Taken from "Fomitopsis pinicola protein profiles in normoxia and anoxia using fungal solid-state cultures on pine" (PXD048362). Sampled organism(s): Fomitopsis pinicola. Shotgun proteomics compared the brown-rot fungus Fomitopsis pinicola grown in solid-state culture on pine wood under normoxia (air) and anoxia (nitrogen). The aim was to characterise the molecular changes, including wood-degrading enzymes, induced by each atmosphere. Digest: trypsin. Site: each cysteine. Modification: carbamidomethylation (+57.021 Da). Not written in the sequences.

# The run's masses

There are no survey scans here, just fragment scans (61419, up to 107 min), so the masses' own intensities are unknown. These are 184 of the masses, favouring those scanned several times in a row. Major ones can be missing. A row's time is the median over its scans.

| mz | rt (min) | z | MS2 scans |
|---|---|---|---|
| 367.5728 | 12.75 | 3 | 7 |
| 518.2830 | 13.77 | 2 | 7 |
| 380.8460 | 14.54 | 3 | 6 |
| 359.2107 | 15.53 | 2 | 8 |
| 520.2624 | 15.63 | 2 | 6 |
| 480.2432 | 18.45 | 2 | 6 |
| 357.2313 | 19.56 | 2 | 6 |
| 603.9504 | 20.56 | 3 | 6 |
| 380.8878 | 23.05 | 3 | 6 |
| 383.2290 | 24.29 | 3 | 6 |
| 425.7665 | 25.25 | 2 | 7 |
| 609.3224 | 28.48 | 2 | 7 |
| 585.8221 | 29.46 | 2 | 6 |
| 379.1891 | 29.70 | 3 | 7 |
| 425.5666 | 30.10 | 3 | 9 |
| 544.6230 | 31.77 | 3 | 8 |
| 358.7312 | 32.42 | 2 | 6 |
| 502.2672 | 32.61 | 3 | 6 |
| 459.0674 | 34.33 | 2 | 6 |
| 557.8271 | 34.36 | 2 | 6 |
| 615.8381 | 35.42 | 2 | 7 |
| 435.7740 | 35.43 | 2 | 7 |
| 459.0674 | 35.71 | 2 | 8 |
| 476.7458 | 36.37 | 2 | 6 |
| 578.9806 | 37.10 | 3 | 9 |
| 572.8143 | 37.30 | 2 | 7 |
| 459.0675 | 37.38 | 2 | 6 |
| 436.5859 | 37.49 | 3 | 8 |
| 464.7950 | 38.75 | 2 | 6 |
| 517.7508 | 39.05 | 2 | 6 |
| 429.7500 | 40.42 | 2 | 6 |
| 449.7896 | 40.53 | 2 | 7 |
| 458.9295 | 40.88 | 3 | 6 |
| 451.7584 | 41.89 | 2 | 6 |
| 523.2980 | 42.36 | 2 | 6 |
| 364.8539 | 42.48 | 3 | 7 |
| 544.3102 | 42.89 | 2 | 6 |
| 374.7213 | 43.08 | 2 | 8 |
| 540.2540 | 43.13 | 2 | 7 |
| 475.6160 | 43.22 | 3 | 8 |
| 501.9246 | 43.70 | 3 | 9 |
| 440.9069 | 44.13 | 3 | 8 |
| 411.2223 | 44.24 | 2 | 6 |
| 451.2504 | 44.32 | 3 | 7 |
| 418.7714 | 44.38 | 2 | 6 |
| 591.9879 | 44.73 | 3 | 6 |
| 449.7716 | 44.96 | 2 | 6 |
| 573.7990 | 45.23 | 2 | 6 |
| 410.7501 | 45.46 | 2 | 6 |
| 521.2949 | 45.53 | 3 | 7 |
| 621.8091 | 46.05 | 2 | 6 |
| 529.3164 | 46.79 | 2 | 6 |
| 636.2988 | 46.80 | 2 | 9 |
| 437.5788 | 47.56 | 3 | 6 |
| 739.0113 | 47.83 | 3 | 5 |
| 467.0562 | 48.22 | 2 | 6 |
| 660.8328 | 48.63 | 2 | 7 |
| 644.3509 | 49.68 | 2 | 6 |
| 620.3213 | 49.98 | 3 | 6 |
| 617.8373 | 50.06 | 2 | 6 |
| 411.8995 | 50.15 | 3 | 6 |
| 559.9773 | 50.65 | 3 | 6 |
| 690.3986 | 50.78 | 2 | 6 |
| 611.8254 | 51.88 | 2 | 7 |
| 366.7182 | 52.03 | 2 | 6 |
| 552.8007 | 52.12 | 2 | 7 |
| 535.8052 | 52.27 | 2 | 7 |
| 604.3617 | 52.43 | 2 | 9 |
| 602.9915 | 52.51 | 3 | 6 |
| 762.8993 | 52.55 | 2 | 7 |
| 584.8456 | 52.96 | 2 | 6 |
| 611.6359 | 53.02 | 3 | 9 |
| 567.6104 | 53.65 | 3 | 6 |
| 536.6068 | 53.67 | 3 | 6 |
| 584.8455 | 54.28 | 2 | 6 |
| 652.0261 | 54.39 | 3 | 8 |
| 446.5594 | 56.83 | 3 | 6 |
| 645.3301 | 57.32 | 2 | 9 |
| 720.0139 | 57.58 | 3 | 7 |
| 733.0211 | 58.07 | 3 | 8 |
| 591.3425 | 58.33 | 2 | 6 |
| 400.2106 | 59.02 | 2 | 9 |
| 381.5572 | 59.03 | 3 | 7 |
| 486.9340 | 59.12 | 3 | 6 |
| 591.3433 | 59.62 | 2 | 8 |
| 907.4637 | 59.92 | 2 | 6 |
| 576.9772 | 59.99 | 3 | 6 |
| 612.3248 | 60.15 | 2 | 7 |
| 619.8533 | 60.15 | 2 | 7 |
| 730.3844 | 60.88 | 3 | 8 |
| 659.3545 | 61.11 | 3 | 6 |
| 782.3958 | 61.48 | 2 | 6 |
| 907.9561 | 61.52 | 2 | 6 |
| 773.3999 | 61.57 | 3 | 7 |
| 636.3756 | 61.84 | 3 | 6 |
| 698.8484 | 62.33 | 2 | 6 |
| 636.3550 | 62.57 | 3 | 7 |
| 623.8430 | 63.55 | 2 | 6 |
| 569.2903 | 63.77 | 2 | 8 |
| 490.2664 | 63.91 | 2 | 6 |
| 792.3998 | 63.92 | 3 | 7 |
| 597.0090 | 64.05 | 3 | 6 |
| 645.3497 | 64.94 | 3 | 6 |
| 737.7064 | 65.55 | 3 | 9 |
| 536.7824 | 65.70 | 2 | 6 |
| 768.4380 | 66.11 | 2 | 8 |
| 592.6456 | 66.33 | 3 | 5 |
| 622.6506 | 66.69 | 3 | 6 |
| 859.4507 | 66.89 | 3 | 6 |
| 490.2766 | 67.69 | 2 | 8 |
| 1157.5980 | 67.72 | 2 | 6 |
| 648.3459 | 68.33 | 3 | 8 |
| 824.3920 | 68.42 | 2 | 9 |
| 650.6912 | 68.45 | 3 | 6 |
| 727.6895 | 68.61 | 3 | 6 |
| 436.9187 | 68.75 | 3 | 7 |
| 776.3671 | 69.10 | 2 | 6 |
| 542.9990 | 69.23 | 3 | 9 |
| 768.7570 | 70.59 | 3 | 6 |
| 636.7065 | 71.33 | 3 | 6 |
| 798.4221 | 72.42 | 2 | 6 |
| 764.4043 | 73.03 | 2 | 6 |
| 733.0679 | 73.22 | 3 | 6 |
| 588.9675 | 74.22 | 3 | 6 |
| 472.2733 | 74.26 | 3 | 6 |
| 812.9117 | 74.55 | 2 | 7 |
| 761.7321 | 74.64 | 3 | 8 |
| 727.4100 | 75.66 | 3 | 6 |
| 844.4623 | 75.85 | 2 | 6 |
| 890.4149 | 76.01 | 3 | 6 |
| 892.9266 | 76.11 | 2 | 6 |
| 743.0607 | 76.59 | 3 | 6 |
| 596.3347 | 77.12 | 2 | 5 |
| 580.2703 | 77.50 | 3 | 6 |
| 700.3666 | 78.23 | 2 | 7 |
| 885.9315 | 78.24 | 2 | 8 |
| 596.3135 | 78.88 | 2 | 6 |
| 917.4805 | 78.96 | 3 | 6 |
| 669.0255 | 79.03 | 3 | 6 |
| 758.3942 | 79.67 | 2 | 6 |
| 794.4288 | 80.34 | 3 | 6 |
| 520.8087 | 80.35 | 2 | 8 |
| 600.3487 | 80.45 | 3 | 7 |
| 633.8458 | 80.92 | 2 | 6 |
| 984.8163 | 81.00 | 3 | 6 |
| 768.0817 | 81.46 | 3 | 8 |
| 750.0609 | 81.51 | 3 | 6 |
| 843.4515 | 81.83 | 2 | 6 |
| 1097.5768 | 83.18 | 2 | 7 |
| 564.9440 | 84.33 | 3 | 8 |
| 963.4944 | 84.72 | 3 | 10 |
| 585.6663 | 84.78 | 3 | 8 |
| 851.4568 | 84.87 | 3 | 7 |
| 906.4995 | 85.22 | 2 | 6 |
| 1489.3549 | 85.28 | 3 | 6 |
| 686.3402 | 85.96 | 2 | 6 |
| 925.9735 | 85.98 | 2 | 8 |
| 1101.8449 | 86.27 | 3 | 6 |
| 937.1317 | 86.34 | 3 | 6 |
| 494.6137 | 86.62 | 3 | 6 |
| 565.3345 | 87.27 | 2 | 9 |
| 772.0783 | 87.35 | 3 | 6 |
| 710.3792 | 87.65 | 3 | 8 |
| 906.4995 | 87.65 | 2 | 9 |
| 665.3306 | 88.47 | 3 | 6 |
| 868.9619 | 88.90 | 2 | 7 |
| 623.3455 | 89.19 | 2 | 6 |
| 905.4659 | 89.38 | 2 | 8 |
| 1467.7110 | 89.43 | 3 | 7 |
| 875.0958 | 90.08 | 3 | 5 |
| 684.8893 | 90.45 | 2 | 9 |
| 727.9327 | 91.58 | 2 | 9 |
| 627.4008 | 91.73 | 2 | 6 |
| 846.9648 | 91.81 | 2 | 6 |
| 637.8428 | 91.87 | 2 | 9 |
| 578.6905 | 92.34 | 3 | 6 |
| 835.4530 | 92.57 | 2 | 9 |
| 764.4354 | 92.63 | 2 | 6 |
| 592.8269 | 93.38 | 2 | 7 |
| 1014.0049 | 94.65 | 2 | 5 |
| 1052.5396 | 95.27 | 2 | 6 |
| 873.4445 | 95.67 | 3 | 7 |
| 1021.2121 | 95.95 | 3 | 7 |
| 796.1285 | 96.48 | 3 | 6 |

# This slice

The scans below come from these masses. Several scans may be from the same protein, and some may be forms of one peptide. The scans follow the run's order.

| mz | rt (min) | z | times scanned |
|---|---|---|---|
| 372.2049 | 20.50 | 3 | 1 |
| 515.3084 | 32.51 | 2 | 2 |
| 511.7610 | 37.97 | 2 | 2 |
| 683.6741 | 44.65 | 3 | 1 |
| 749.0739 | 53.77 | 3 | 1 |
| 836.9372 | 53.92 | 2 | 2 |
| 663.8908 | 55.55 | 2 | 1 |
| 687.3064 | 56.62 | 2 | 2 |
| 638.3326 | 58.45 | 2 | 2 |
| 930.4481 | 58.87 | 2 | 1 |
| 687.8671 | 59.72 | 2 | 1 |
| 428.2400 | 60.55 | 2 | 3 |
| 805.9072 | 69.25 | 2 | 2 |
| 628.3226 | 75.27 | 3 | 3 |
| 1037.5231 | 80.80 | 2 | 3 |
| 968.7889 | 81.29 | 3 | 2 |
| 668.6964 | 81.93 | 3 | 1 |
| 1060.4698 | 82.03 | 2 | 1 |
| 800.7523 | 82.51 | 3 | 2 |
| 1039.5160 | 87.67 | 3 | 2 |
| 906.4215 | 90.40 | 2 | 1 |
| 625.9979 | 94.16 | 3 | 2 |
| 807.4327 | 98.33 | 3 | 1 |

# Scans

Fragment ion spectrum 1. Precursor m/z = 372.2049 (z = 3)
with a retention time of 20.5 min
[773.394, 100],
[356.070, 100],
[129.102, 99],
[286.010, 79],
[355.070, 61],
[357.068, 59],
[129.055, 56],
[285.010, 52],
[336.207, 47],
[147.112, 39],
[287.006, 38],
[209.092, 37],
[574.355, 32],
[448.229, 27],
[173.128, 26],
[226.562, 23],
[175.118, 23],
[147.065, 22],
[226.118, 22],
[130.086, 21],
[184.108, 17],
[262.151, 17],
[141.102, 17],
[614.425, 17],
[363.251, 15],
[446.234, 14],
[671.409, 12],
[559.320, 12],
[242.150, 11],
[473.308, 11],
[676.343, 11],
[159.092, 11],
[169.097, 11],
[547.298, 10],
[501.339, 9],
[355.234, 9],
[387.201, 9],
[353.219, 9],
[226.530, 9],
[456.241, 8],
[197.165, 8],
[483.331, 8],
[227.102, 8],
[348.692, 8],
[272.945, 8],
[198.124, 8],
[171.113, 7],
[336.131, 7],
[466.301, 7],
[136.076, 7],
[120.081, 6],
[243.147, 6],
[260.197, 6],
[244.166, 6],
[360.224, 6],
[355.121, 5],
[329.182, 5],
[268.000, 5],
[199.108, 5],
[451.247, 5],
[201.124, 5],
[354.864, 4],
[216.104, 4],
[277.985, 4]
Fragment ions:
175.118  y1
262.151  y2
448.229  y3
547.298  y4
676.343  y5
773.394  y6
387.201  y6^2
451.247  y7^2
216.104  y3-NH3^2
159.092  immonium W
Leading candidate: VNKPEVWSR
Probability: 99%
From: Clathrin heavy chain (FOMPIDRAFT_98027, S8FRR9, Fomitopsis schrenkii)

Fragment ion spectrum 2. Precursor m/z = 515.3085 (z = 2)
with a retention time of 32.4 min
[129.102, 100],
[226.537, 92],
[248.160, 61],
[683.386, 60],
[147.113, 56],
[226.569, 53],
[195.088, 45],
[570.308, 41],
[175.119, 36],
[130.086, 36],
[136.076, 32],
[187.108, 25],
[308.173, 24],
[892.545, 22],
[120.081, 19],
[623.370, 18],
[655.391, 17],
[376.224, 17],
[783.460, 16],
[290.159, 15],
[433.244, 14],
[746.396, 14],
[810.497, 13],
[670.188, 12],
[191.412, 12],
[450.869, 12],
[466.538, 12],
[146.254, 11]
Fragment ions:
147.113  y1
248.160  y2
623.370  y5
892.545  y8
195.088  b2
308.173  b3
570.308  b5
683.386  b6
129.102  y1-H2O
130.086  y1-NH3
290.159  b3-H2O
433.244  b8-H2O^2
655.391  a6
376.224  IVY internal
136.076  immonium Y
Leading candidate: HGIVYLVTK
Probability: 99%
From: Clathrin heavy chain (FOMPIDRAFT_98027, S8FRR9, Fomitopsis schrenkii)

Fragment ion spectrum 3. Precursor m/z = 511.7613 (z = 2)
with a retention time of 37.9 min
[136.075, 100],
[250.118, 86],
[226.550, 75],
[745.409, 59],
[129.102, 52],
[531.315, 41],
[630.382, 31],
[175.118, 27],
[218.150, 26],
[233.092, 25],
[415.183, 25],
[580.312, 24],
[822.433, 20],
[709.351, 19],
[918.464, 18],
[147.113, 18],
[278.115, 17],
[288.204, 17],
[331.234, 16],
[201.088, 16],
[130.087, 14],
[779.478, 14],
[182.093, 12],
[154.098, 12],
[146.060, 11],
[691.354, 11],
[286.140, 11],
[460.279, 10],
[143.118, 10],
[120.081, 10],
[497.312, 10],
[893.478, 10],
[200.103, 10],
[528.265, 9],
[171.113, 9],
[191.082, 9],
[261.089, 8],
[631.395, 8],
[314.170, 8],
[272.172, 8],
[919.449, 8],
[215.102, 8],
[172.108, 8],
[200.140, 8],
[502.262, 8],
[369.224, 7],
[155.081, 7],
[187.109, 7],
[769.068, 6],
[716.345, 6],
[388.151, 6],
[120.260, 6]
Fragment ions:
147.113  y1
218.150  y2
331.234  y3
460.279  y4
531.315  y5
630.382  y6
745.409  y7
278.115  b2
129.102  y1-H2O
130.087  y1-NH3
200.140  y2-H2O
261.089  b2-NH3
250.118  a2
143.118  VA-CO internal
171.113  VA internal
187.109  DV-CO internal
201.088  AE internal
215.102  DV internal
286.140  DVA internal
314.170  AEI internal
415.183  DVAE internal
136.075  immonium Y
Leading candidate: NYDVAEIAK
Probability: 99%
From: Clathrin heavy chain (FOMPIDRAFT_98027, S8FRR9, Fomitopsis schrenkii)
Another precursor seems to contribute: QALEYEIR, charge 2, m/z 511.27; its peaks: y1 175.118, b2 200.103, y2 288.204, y4 580.312, y5 709.351, y6 822.433, y7 893.478

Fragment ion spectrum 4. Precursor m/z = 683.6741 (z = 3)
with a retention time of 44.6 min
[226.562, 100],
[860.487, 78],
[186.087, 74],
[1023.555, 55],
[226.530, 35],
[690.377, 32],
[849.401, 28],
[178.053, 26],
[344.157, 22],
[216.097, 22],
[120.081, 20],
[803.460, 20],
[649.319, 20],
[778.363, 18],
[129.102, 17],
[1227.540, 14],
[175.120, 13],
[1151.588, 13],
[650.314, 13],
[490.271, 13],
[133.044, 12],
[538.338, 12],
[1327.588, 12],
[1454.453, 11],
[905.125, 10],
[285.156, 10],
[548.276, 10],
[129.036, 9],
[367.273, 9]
Fragment ions:
548.276  y5
649.319  y6
778.363  y7
849.401  y8
1227.540  y11
186.087  b2
285.156  b3
129.102  y1-H2O
538.338  PNKVV internal
120.081  immonium F
133.044  immonium C(cam)
Leading candidate: ANVPNKVVACFAETGQTDK
Probability: 90%
From: Clathrin heavy chain (FOMPIDRAFT_98027, S8FRR9, Fomitopsis schrenkii)

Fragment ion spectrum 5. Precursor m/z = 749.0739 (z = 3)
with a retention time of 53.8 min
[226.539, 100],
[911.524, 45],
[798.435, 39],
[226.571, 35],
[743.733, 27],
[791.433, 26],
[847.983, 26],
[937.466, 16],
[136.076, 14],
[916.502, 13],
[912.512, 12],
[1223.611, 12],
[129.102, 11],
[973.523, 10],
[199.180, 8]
Fragment ions:
791.433  y14^2
847.983  y15^2
916.502  y16^2
973.523  y17^2
Leading candidate: GELNHLESVELARPVLQQGR
Probability: 60%
From: Clathrin heavy chain (FOMPIDRAFT_98027, S8FRR9, Fomitopsis schrenkii), if the peptide is right

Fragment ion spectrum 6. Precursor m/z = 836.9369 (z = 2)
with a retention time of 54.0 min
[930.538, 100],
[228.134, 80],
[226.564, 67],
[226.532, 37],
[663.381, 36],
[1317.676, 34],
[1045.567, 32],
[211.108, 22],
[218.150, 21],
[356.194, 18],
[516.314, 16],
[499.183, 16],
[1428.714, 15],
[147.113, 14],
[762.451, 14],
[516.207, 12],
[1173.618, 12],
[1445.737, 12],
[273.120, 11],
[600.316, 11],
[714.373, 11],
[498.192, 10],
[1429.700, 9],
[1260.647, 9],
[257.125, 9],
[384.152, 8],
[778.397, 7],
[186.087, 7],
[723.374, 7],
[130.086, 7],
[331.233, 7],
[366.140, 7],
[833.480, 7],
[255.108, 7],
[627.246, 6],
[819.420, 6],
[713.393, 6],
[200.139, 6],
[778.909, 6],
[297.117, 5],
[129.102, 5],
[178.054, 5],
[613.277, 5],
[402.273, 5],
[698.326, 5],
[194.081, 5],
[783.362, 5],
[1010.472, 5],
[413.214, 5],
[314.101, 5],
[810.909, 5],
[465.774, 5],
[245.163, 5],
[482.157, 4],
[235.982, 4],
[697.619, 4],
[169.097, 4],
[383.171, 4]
Fragment ions:
147.113  y1
218.150  y2
331.233  y3
402.273  y4
516.314  y5
663.381  y6
762.451  y7
833.480  y8
930.538  y9
465.774  y9^2
1045.567  y10
1173.618  y11
1260.647  y12
1317.676  y13
1445.737  y14
723.374  y14^2
228.134  b2
356.194  b3
413.214  b4
129.102  y1-H2O
130.086  y1-NH3
1428.714  y14-NH3
714.373  y14-H2O^2
778.397  y15-H2O^2
211.108  b2-NH3
200.139  a2
169.097  PA internal
186.087  QG internal
255.108  QGS-H2O internal
257.125  QQ internal
273.120  QGS internal
600.316  PAVFNA internal
Leading candidate: VQQGSQDPAVFNALAK
Probability: 99%
From: Clathrin heavy chain (FOMPIDRAFT_98027, S8FRR9, Fomitopsis schrenkii)

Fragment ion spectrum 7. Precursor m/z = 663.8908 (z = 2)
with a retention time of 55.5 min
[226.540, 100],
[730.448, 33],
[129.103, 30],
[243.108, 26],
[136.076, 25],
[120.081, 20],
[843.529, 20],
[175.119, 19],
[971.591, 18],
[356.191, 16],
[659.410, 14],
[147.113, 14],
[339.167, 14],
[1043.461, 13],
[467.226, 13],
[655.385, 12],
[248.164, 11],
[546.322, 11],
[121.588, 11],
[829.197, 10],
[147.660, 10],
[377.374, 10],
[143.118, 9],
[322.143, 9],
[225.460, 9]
Fragment ions:
147.113  y1
248.164  y2
546.322  y5
659.410  y6
730.448  y7
843.529  y8
971.591  y9
243.108  b2
356.191  b3
129.103  y1-H2O
339.167  b3-NH3
467.226  b4-NH3
655.385  precursor-NH3^2
Leading candidate: QNLQIAIQVATK
Probability: 99%
From: Clathrin heavy chain (FOMPIDRAFT_98027, S8FRR9, Fomitopsis schrenkii)

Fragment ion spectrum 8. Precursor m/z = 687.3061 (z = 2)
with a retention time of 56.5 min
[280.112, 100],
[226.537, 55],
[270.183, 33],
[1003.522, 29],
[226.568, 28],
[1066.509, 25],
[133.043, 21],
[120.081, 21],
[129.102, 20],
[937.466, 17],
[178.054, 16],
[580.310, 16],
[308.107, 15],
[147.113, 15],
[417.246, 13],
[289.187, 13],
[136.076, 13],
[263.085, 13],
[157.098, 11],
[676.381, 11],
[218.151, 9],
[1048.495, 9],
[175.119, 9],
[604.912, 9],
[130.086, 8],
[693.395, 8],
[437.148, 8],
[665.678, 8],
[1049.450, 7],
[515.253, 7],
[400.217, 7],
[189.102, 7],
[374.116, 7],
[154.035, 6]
Fragment ions:
147.113  y1
218.151  y2
289.187  y3
417.246  y4
580.310  y5
693.395  y6
937.466  y8
1066.509  y9
308.107  b2
437.148  b3
129.102  y1-H2O
130.086  y1-NH3
400.217  y4-NH3
1048.495  y9-H2O
133.043  a1
280.112  a2
120.081  immonium F
136.076  immonium Y
Leading candidate: CFEDELYQAAK
Probability: 99%
From: Clathrin heavy chain (FOMPIDRAFT_98027, S8FRR9, Fomitopsis schrenkii)

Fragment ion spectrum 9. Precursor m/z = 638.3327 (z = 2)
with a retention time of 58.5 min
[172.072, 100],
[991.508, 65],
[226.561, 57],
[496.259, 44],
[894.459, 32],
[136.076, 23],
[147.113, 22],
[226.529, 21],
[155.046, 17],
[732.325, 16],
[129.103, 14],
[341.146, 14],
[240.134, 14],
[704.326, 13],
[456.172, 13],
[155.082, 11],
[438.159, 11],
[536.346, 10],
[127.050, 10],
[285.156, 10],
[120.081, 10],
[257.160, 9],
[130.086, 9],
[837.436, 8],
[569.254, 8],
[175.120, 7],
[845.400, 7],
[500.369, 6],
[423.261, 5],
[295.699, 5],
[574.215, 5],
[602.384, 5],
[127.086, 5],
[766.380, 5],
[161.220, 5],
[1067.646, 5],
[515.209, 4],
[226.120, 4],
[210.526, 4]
Fragment ions:
147.113  y1
423.261  y3
536.346  y4
837.436  y7
894.459  y8
991.508  y9
496.259  y9^2
172.072  b2
285.156  b3
129.103  y1-H2O
130.086  y1-NH3
155.046  b2-NH3
257.160  a3
127.086  PG-CO internal
155.082  PG internal
226.120  PGA internal
341.146  PGAD internal
456.172  PGADD internal
569.254  PGADDL internal
136.076  immonium Y
Leading candidate: GNLPGADDLYIK
Probability: 99%
From: Clathrin heavy chain (FOMPIDRAFT_98027, S8FRR9, Fomitopsis schrenkii)

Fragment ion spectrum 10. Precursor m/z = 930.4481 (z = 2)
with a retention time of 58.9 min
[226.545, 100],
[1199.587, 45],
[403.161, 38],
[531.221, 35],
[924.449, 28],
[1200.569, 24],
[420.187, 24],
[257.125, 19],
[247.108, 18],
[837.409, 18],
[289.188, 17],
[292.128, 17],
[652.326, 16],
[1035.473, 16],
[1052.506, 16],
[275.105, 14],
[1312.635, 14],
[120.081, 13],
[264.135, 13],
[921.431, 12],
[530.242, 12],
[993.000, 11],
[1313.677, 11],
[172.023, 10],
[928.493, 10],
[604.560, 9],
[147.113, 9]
Fragment ions:
147.113  y1
289.188  y3
652.326  y6
837.409  y8
924.449  y9
1052.506  y10
1199.587  y11
1312.635  y12
292.128  b2
420.187  b3
1035.473  y10-NH3
275.105  b2-NH3
403.161  b3-NH3
530.242  b4-H2O
531.221  b4-NH3
264.135  a2
921.431  precursor-H2O^2
257.125  QQ internal
120.081  immonium F
Leading candidate: QYQQLFQSGQFSEAAK
Probability: 99%
From: Clathrin heavy chain (FOMPIDRAFT_98027, S8FRR9, Fomitopsis schrenkii)

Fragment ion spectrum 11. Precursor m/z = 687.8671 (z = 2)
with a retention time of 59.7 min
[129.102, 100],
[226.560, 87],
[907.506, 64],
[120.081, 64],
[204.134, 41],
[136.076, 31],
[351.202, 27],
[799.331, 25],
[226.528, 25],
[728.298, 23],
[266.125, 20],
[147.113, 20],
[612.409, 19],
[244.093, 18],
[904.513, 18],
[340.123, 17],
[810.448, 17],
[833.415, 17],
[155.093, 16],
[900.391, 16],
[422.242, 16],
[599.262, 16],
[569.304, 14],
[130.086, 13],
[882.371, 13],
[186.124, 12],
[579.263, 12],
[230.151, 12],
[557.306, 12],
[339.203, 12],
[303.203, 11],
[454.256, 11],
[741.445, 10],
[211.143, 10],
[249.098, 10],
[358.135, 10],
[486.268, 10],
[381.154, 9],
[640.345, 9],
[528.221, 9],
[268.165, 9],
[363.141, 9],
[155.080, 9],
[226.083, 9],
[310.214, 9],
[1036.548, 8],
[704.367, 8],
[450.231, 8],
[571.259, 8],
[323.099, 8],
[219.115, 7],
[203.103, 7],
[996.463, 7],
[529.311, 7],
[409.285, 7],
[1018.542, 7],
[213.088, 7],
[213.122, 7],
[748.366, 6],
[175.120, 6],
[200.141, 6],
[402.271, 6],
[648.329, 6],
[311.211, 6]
Fragment ions:
147.113  y1
204.134  y2
303.203  y3
402.271  y4
612.409  y6
741.445  y7
904.513  y8
244.093  b2
358.135  b3
129.102  y1-H2O
130.086  y1-NH3
186.124  y2-H2O
226.083  b2-H2O
340.123  b3-H2O
310.214  PLV internal
136.076  immonium Y
Leading candidate: ENNLYEPLVVGK
Probability: 99%
From: Clathrin heavy chain (FOMPIDRAFT_98027, S8FRR9, Fomitopsis schrenkii)
Another precursor seems to contribute: HQDFAEATKEPGLAFAFGK, charge 3, m/z 688.68; its peaks: b2 266.125, y3 351.202, b3 381.154, y4 422.242, b4 528.221, y5 569.304, y6 640.345, b6 728.298, b7 799.331, y8 810.448, y9 907.506, y10 1036.548

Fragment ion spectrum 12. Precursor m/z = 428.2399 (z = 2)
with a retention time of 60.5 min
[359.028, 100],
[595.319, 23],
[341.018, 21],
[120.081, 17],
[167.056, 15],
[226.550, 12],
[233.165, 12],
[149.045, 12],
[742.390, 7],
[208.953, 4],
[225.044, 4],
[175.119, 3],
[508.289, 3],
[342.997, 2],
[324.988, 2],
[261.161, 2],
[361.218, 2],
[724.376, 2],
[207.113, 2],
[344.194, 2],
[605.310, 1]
Fragment ions:
175.119  y1
361.218  y3
508.289  y4
595.319  y5
742.390  y6
261.161  b2
344.194  y3-NH3
724.376  y6-H2O
233.165  a2
120.081  immonium F
Leading candidate: LFSFSVR
Probability: 95%
From: Clathrin heavy chain (FOMPIDRAFT_98027, S8FRR9, Fomitopsis schrenkii)

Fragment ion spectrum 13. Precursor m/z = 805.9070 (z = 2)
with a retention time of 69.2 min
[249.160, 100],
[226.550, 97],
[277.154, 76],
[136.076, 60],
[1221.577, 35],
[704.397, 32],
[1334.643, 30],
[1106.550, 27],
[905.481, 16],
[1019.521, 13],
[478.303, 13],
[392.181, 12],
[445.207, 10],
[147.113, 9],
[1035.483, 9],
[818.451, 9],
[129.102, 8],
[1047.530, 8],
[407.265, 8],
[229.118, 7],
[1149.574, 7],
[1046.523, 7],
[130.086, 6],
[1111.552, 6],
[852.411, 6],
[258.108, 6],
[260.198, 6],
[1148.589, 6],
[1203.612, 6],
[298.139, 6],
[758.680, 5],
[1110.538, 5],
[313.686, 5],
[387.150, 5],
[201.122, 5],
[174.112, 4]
Fragment ions:
147.113  y1
260.198  y2
407.265  y3
478.303  y4
704.397  y6
818.451  y7
905.481  y8
1019.521  y9
1106.550  y10
1221.577  y11
1334.643  y12
277.154  b2
129.102  y1-H2O
130.086  y1-NH3
249.160  a2
201.122  ID-CO internal
229.118  ID internal
298.139  PEA internal
392.181  YID internal
445.207  PEAF internal
136.076  immonium Y
Leading candidate: IYIDSNSNPEAFLK
Probability: 99%
From: Clathrin heavy chain (FOMPIDRAFT_98027, S8FRR9, Fomitopsis schrenkii)

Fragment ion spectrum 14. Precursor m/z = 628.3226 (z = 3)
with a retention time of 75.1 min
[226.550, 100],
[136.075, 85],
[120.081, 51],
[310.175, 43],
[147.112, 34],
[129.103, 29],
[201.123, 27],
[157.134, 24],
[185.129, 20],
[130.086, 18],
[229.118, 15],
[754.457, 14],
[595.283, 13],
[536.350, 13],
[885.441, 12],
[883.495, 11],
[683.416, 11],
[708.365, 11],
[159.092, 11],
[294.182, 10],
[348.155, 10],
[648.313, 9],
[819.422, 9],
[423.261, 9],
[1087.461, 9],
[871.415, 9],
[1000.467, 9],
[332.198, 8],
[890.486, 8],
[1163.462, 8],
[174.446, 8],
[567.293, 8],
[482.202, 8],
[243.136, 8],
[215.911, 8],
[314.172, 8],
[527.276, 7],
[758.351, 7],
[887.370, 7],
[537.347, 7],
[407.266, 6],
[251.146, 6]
Fragment ions:
147.112  y1
310.175  y2
423.261  y3
536.350  y4
683.416  y5
754.457  y6
883.495  y7
885.441  y15^2
185.129  b2
595.283  b6
708.365  b7
871.415  b8
1000.467  b9
129.103  y1-H2O
130.086  y1-NH3
157.134  a2
332.198  AFL internal
348.155  EAF internal
120.081  immonium F
136.075  immonium Y
Leading candidate: IATDHGLYEEAFLIYK
Probability: 99%
From: Clathrin heavy chain (FOMPIDRAFT_98027, S8FRR9, Fomitopsis schrenkii)

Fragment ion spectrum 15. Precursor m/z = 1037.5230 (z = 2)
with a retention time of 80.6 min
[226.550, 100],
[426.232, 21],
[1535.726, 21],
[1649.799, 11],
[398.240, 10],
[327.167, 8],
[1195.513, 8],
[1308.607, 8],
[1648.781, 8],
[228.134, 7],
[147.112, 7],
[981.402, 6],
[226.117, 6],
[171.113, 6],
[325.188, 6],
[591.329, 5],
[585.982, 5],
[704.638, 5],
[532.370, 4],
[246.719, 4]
Fragment ions:
147.112  y1
591.329  y5
981.402  y8
1195.513  y10
1308.607  y11
1535.726  y14
1648.781  y15
327.167  b3
426.232  b4
171.113  a2
398.240  a4
228.134  IGG internal
325.188  PQV internal
Leading candidate: TPQVIGGLLDVDCDETTIK
Probability: 90%
From: Clathrin heavy chain (FOMPIDRAFT_98027, S8FRR9, Fomitopsis schrenkii)

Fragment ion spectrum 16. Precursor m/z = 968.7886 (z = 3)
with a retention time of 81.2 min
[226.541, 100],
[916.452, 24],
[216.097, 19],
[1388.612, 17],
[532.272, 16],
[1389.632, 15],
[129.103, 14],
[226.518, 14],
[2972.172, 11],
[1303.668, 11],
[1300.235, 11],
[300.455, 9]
Fragment ions:
532.272  y4
916.452  y8
1388.612  y12
216.097  b2
Leading candidate: TNPEKGAEFAMQLVNNEDGPMVDIER
Probability: 60%
From: Clathrin heavy chain (FOMPIDRAFT_98027, S8FRR9, Fomitopsis schrenkii), if the peptide is right

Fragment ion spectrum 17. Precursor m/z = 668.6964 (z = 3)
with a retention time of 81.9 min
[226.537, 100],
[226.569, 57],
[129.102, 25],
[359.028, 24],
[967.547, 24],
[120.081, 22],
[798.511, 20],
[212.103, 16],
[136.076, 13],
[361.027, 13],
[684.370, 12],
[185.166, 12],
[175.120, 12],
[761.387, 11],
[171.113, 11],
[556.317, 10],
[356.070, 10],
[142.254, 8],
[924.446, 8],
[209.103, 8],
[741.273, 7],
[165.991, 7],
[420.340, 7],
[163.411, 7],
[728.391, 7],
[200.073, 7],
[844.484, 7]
Fragment ions:
175.120  y1
684.370  y5
967.547  y8
728.391  y12^2
761.387  b7
924.446  b8
136.076  immonium Y
Leading candidate: KVGYTPDYIGLLQHIMR
Probability: 90%
From: Clathrin heavy chain (FOMPIDRAFT_98027, S8FRR9, Fomitopsis schrenkii)

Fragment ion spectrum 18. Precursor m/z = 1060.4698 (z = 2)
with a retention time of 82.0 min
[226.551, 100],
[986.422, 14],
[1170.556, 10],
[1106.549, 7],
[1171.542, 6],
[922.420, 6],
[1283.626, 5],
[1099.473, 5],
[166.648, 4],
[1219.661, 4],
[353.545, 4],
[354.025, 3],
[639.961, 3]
Fragment ions:
986.422  y8
1170.556  y10
1283.626  y11
1106.549  y10-CH4SO
Leading candidate: GFCDDELIAITNENSM[+15.9949]FK
Probability: 60%
From: Clathrin heavy chain (FOMPIDRAFT_98027, S8FRR9, Fomitopsis schrenkii), if the peptide is right

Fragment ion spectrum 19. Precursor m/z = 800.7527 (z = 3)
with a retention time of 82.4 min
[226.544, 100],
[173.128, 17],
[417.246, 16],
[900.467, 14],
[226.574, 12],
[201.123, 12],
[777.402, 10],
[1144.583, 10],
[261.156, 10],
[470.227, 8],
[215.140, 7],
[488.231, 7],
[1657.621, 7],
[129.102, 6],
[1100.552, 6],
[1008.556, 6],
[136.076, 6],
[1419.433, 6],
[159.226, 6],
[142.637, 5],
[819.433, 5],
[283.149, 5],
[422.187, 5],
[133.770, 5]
Fragment ions:
261.156  y2
417.246  y4
777.402  y15^2
900.467  y17^2
1100.552  y21^2
201.123  b2
488.231  b5
129.102  y1-H2O
470.227  b5-H2O
173.128  a2
Leading candidate: ISGETIFVTAEHEATNGIIGVNK
Probability: 90%
From: Clathrin heavy chain (FOMPIDRAFT_98027, S8FRR9, Fomitopsis schrenkii)

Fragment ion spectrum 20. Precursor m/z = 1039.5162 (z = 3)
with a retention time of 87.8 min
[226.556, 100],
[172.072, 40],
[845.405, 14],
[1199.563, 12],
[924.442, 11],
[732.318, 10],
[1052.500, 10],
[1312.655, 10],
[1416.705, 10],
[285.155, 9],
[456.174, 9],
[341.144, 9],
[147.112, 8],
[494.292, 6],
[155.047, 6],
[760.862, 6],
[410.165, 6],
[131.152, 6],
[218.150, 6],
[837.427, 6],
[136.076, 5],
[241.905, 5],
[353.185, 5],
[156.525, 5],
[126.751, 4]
Against scan 10, the neutral mass is about 1256.65 Da heavier. Shared peaks include scan 10's y1, y9, y10, y11 and y12.
Fragment ions:
147.112  y1
218.150  y2
924.442  y9
1052.500  y10
1199.563  y11
1312.655  y12
1416.705  y25^2
172.072  b2
285.155  b3
155.047  b2-NH3
341.144  PGAD internal
456.174  PGADD internal
136.076  immonium Y
Leading candidate: GNLPGADDLYIKQYQQLFQSGQFSEAAK
Probability: 90%
From: Clathrin heavy chain (FOMPIDRAFT_98027, S8FRR9, Fomitopsis schrenkii)

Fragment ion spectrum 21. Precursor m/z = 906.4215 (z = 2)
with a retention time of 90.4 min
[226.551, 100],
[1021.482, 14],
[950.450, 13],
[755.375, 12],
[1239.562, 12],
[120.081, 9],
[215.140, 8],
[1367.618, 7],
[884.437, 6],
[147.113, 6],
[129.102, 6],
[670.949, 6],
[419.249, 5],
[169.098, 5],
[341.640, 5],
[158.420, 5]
Fragment ions:
419.249  y3
950.450  y7
1021.482  y8
1239.562  y10
1367.618  y11
215.140  b2
Leading candidate: LTTEQSMACLEEMLR
Probability: 90%
From: Clathrin heavy chain (FOMPIDRAFT_98027, S8FRR9, Fomitopsis schrenkii)

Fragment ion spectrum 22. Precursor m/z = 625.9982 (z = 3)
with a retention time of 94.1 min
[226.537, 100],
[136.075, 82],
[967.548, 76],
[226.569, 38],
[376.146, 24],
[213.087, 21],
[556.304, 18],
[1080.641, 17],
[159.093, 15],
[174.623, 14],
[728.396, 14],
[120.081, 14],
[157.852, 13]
Fragment ions:
556.304  y4
967.548  y8
1080.641  y9
728.396  y12^2
213.087  PD internal
136.075  immonium Y
Leading candidate: VGYTPDYIGLLQHIMR
Probability: 90%
From: Clathrin heavy chain (FOMPIDRAFT_98027, S8FRR9, Fomitopsis schrenkii)

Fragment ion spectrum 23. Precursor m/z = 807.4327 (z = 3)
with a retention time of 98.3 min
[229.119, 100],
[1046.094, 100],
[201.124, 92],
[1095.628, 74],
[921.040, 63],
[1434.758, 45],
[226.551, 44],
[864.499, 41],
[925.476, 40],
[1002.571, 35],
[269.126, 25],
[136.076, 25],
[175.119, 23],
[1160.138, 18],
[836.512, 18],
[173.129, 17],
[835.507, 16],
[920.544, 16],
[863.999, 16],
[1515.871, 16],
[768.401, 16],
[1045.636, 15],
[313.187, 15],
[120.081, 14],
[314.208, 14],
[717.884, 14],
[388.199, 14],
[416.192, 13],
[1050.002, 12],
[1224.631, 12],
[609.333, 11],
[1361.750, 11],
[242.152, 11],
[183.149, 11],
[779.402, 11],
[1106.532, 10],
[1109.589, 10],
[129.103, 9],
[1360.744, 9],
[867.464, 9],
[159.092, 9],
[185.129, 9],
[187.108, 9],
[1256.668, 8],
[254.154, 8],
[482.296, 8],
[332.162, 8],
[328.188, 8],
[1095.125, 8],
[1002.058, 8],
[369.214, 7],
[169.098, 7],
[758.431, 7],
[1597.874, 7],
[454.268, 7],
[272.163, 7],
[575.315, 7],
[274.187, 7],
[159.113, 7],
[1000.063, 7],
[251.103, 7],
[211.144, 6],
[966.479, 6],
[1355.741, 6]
Fragment ions:
175.119  y1
274.187  y2
768.401  y6
867.464  y7
1109.589  y9
1224.631  y10
1434.758  y12
717.884  y12^2
925.476  y16^2
201.124  b2
314.208  b3
454.268  b5-H2O
173.129  a2
269.126  PGN internal
272.163  LAS internal
328.188  VEV internal
416.192  PGNF internal
120.081  immonium F
Leading candidate: SLLASVPGNFPIDELVHEVEVR
Probability: 90%
From: Clathrin heavy chain (FOMPIDRAFT_98027, S8FRR9, Fomitopsis schrenkii)

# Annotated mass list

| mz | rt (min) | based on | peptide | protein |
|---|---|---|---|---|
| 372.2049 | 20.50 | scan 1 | VNKPEVWSR | Clathrin heavy chain (S8FRR9) |
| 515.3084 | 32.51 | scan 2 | HGIVYLVTK | Clathrin heavy chain (S8FRR9) |
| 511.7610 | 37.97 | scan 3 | NYDVAEIAK | Clathrin heavy chain (S8FRR9) |
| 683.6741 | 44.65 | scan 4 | ANVPNKVVACFAETGQTDK | Clathrin heavy chain (S8FRR9) |
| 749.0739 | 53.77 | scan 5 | GELNHLESVELARPVLQQGR (uncertain) | Clathrin heavy chain (S8FRR9), if the peptide is right |
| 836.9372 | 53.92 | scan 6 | VQQGSQDPAVFNALAK | Clathrin heavy chain (S8FRR9) |
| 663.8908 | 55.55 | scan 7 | QNLQIAIQVATK | Clathrin heavy chain (S8FRR9) |
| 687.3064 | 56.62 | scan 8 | CFEDELYQAAK | Clathrin heavy chain (S8FRR9) |
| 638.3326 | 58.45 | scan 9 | GNLPGADDLYIK | Clathrin heavy chain (S8FRR9) |
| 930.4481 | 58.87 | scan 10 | QYQQLFQSGQFSEAAK | Clathrin heavy chain (S8FRR9) |
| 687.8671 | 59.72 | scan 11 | ENNLYEPLVVGK | Clathrin heavy chain (S8FRR9) |
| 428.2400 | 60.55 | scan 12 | LFSFSVR | Clathrin heavy chain (S8FRR9) |
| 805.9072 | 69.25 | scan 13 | IYIDSNSNPEAFLK | Clathrin heavy chain (S8FRR9) |
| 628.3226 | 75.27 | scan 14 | IATDHGLYEEAFLIYK | Clathrin heavy chain (S8FRR9) |
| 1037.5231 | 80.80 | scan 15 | TPQVIGGLLDVDCDETTIK | Clathrin heavy chain (S8FRR9) |
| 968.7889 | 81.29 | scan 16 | TNPEKGAEFAMQLVNNEDGPMVDIER (uncertain) | Clathrin heavy chain (S8FRR9), if the peptide is right |
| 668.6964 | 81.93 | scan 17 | KVGYTPDYIGLLQHIMR | Clathrin heavy chain (S8FRR9) |
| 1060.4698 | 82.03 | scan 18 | GFCDDELIAITNENSM[+15.9949]FK (uncertain) | Clathrin heavy chain (S8FRR9), if the peptide is right |
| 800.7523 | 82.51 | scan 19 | ISGETIFVTAEHEATNGIIGVNK | Clathrin heavy chain (S8FRR9) |
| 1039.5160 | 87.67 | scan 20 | GNLPGADDLYIKQYQQLFQSGQFSEAAK | Clathrin heavy chain (S8FRR9) |
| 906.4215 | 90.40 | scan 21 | LTTEQSMACLEEMLR | Clathrin heavy chain (S8FRR9) |
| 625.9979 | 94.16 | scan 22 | VGYTPDYIGLLQHIMR | Clathrin heavy chain (S8FRR9) |
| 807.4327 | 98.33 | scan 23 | SLLASVPGNFPIDELVHEVEVR | Clathrin heavy chain (S8FRR9) |

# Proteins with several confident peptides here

- Scans 1, 2, 3, 4, 6, 7, 8, 9, 10, 11, 12, 13, 14, 15, 17, 19, 20, 21, 22 and 23: 20 peptides of Clathrin heavy chain (FOMPIDRAFT_98027, S8FRR9, Fomitopsis schrenkii). These scans cover residues 221-227, 275-283, 303-325, 360-387, 487-505, 512-528, 664-678, 683-694, 818-858, 872-913, 1055-1079, 1108-1116 and 1211-1221 of its 1686 residues. Scans 5, 16 and 18 may belong here too.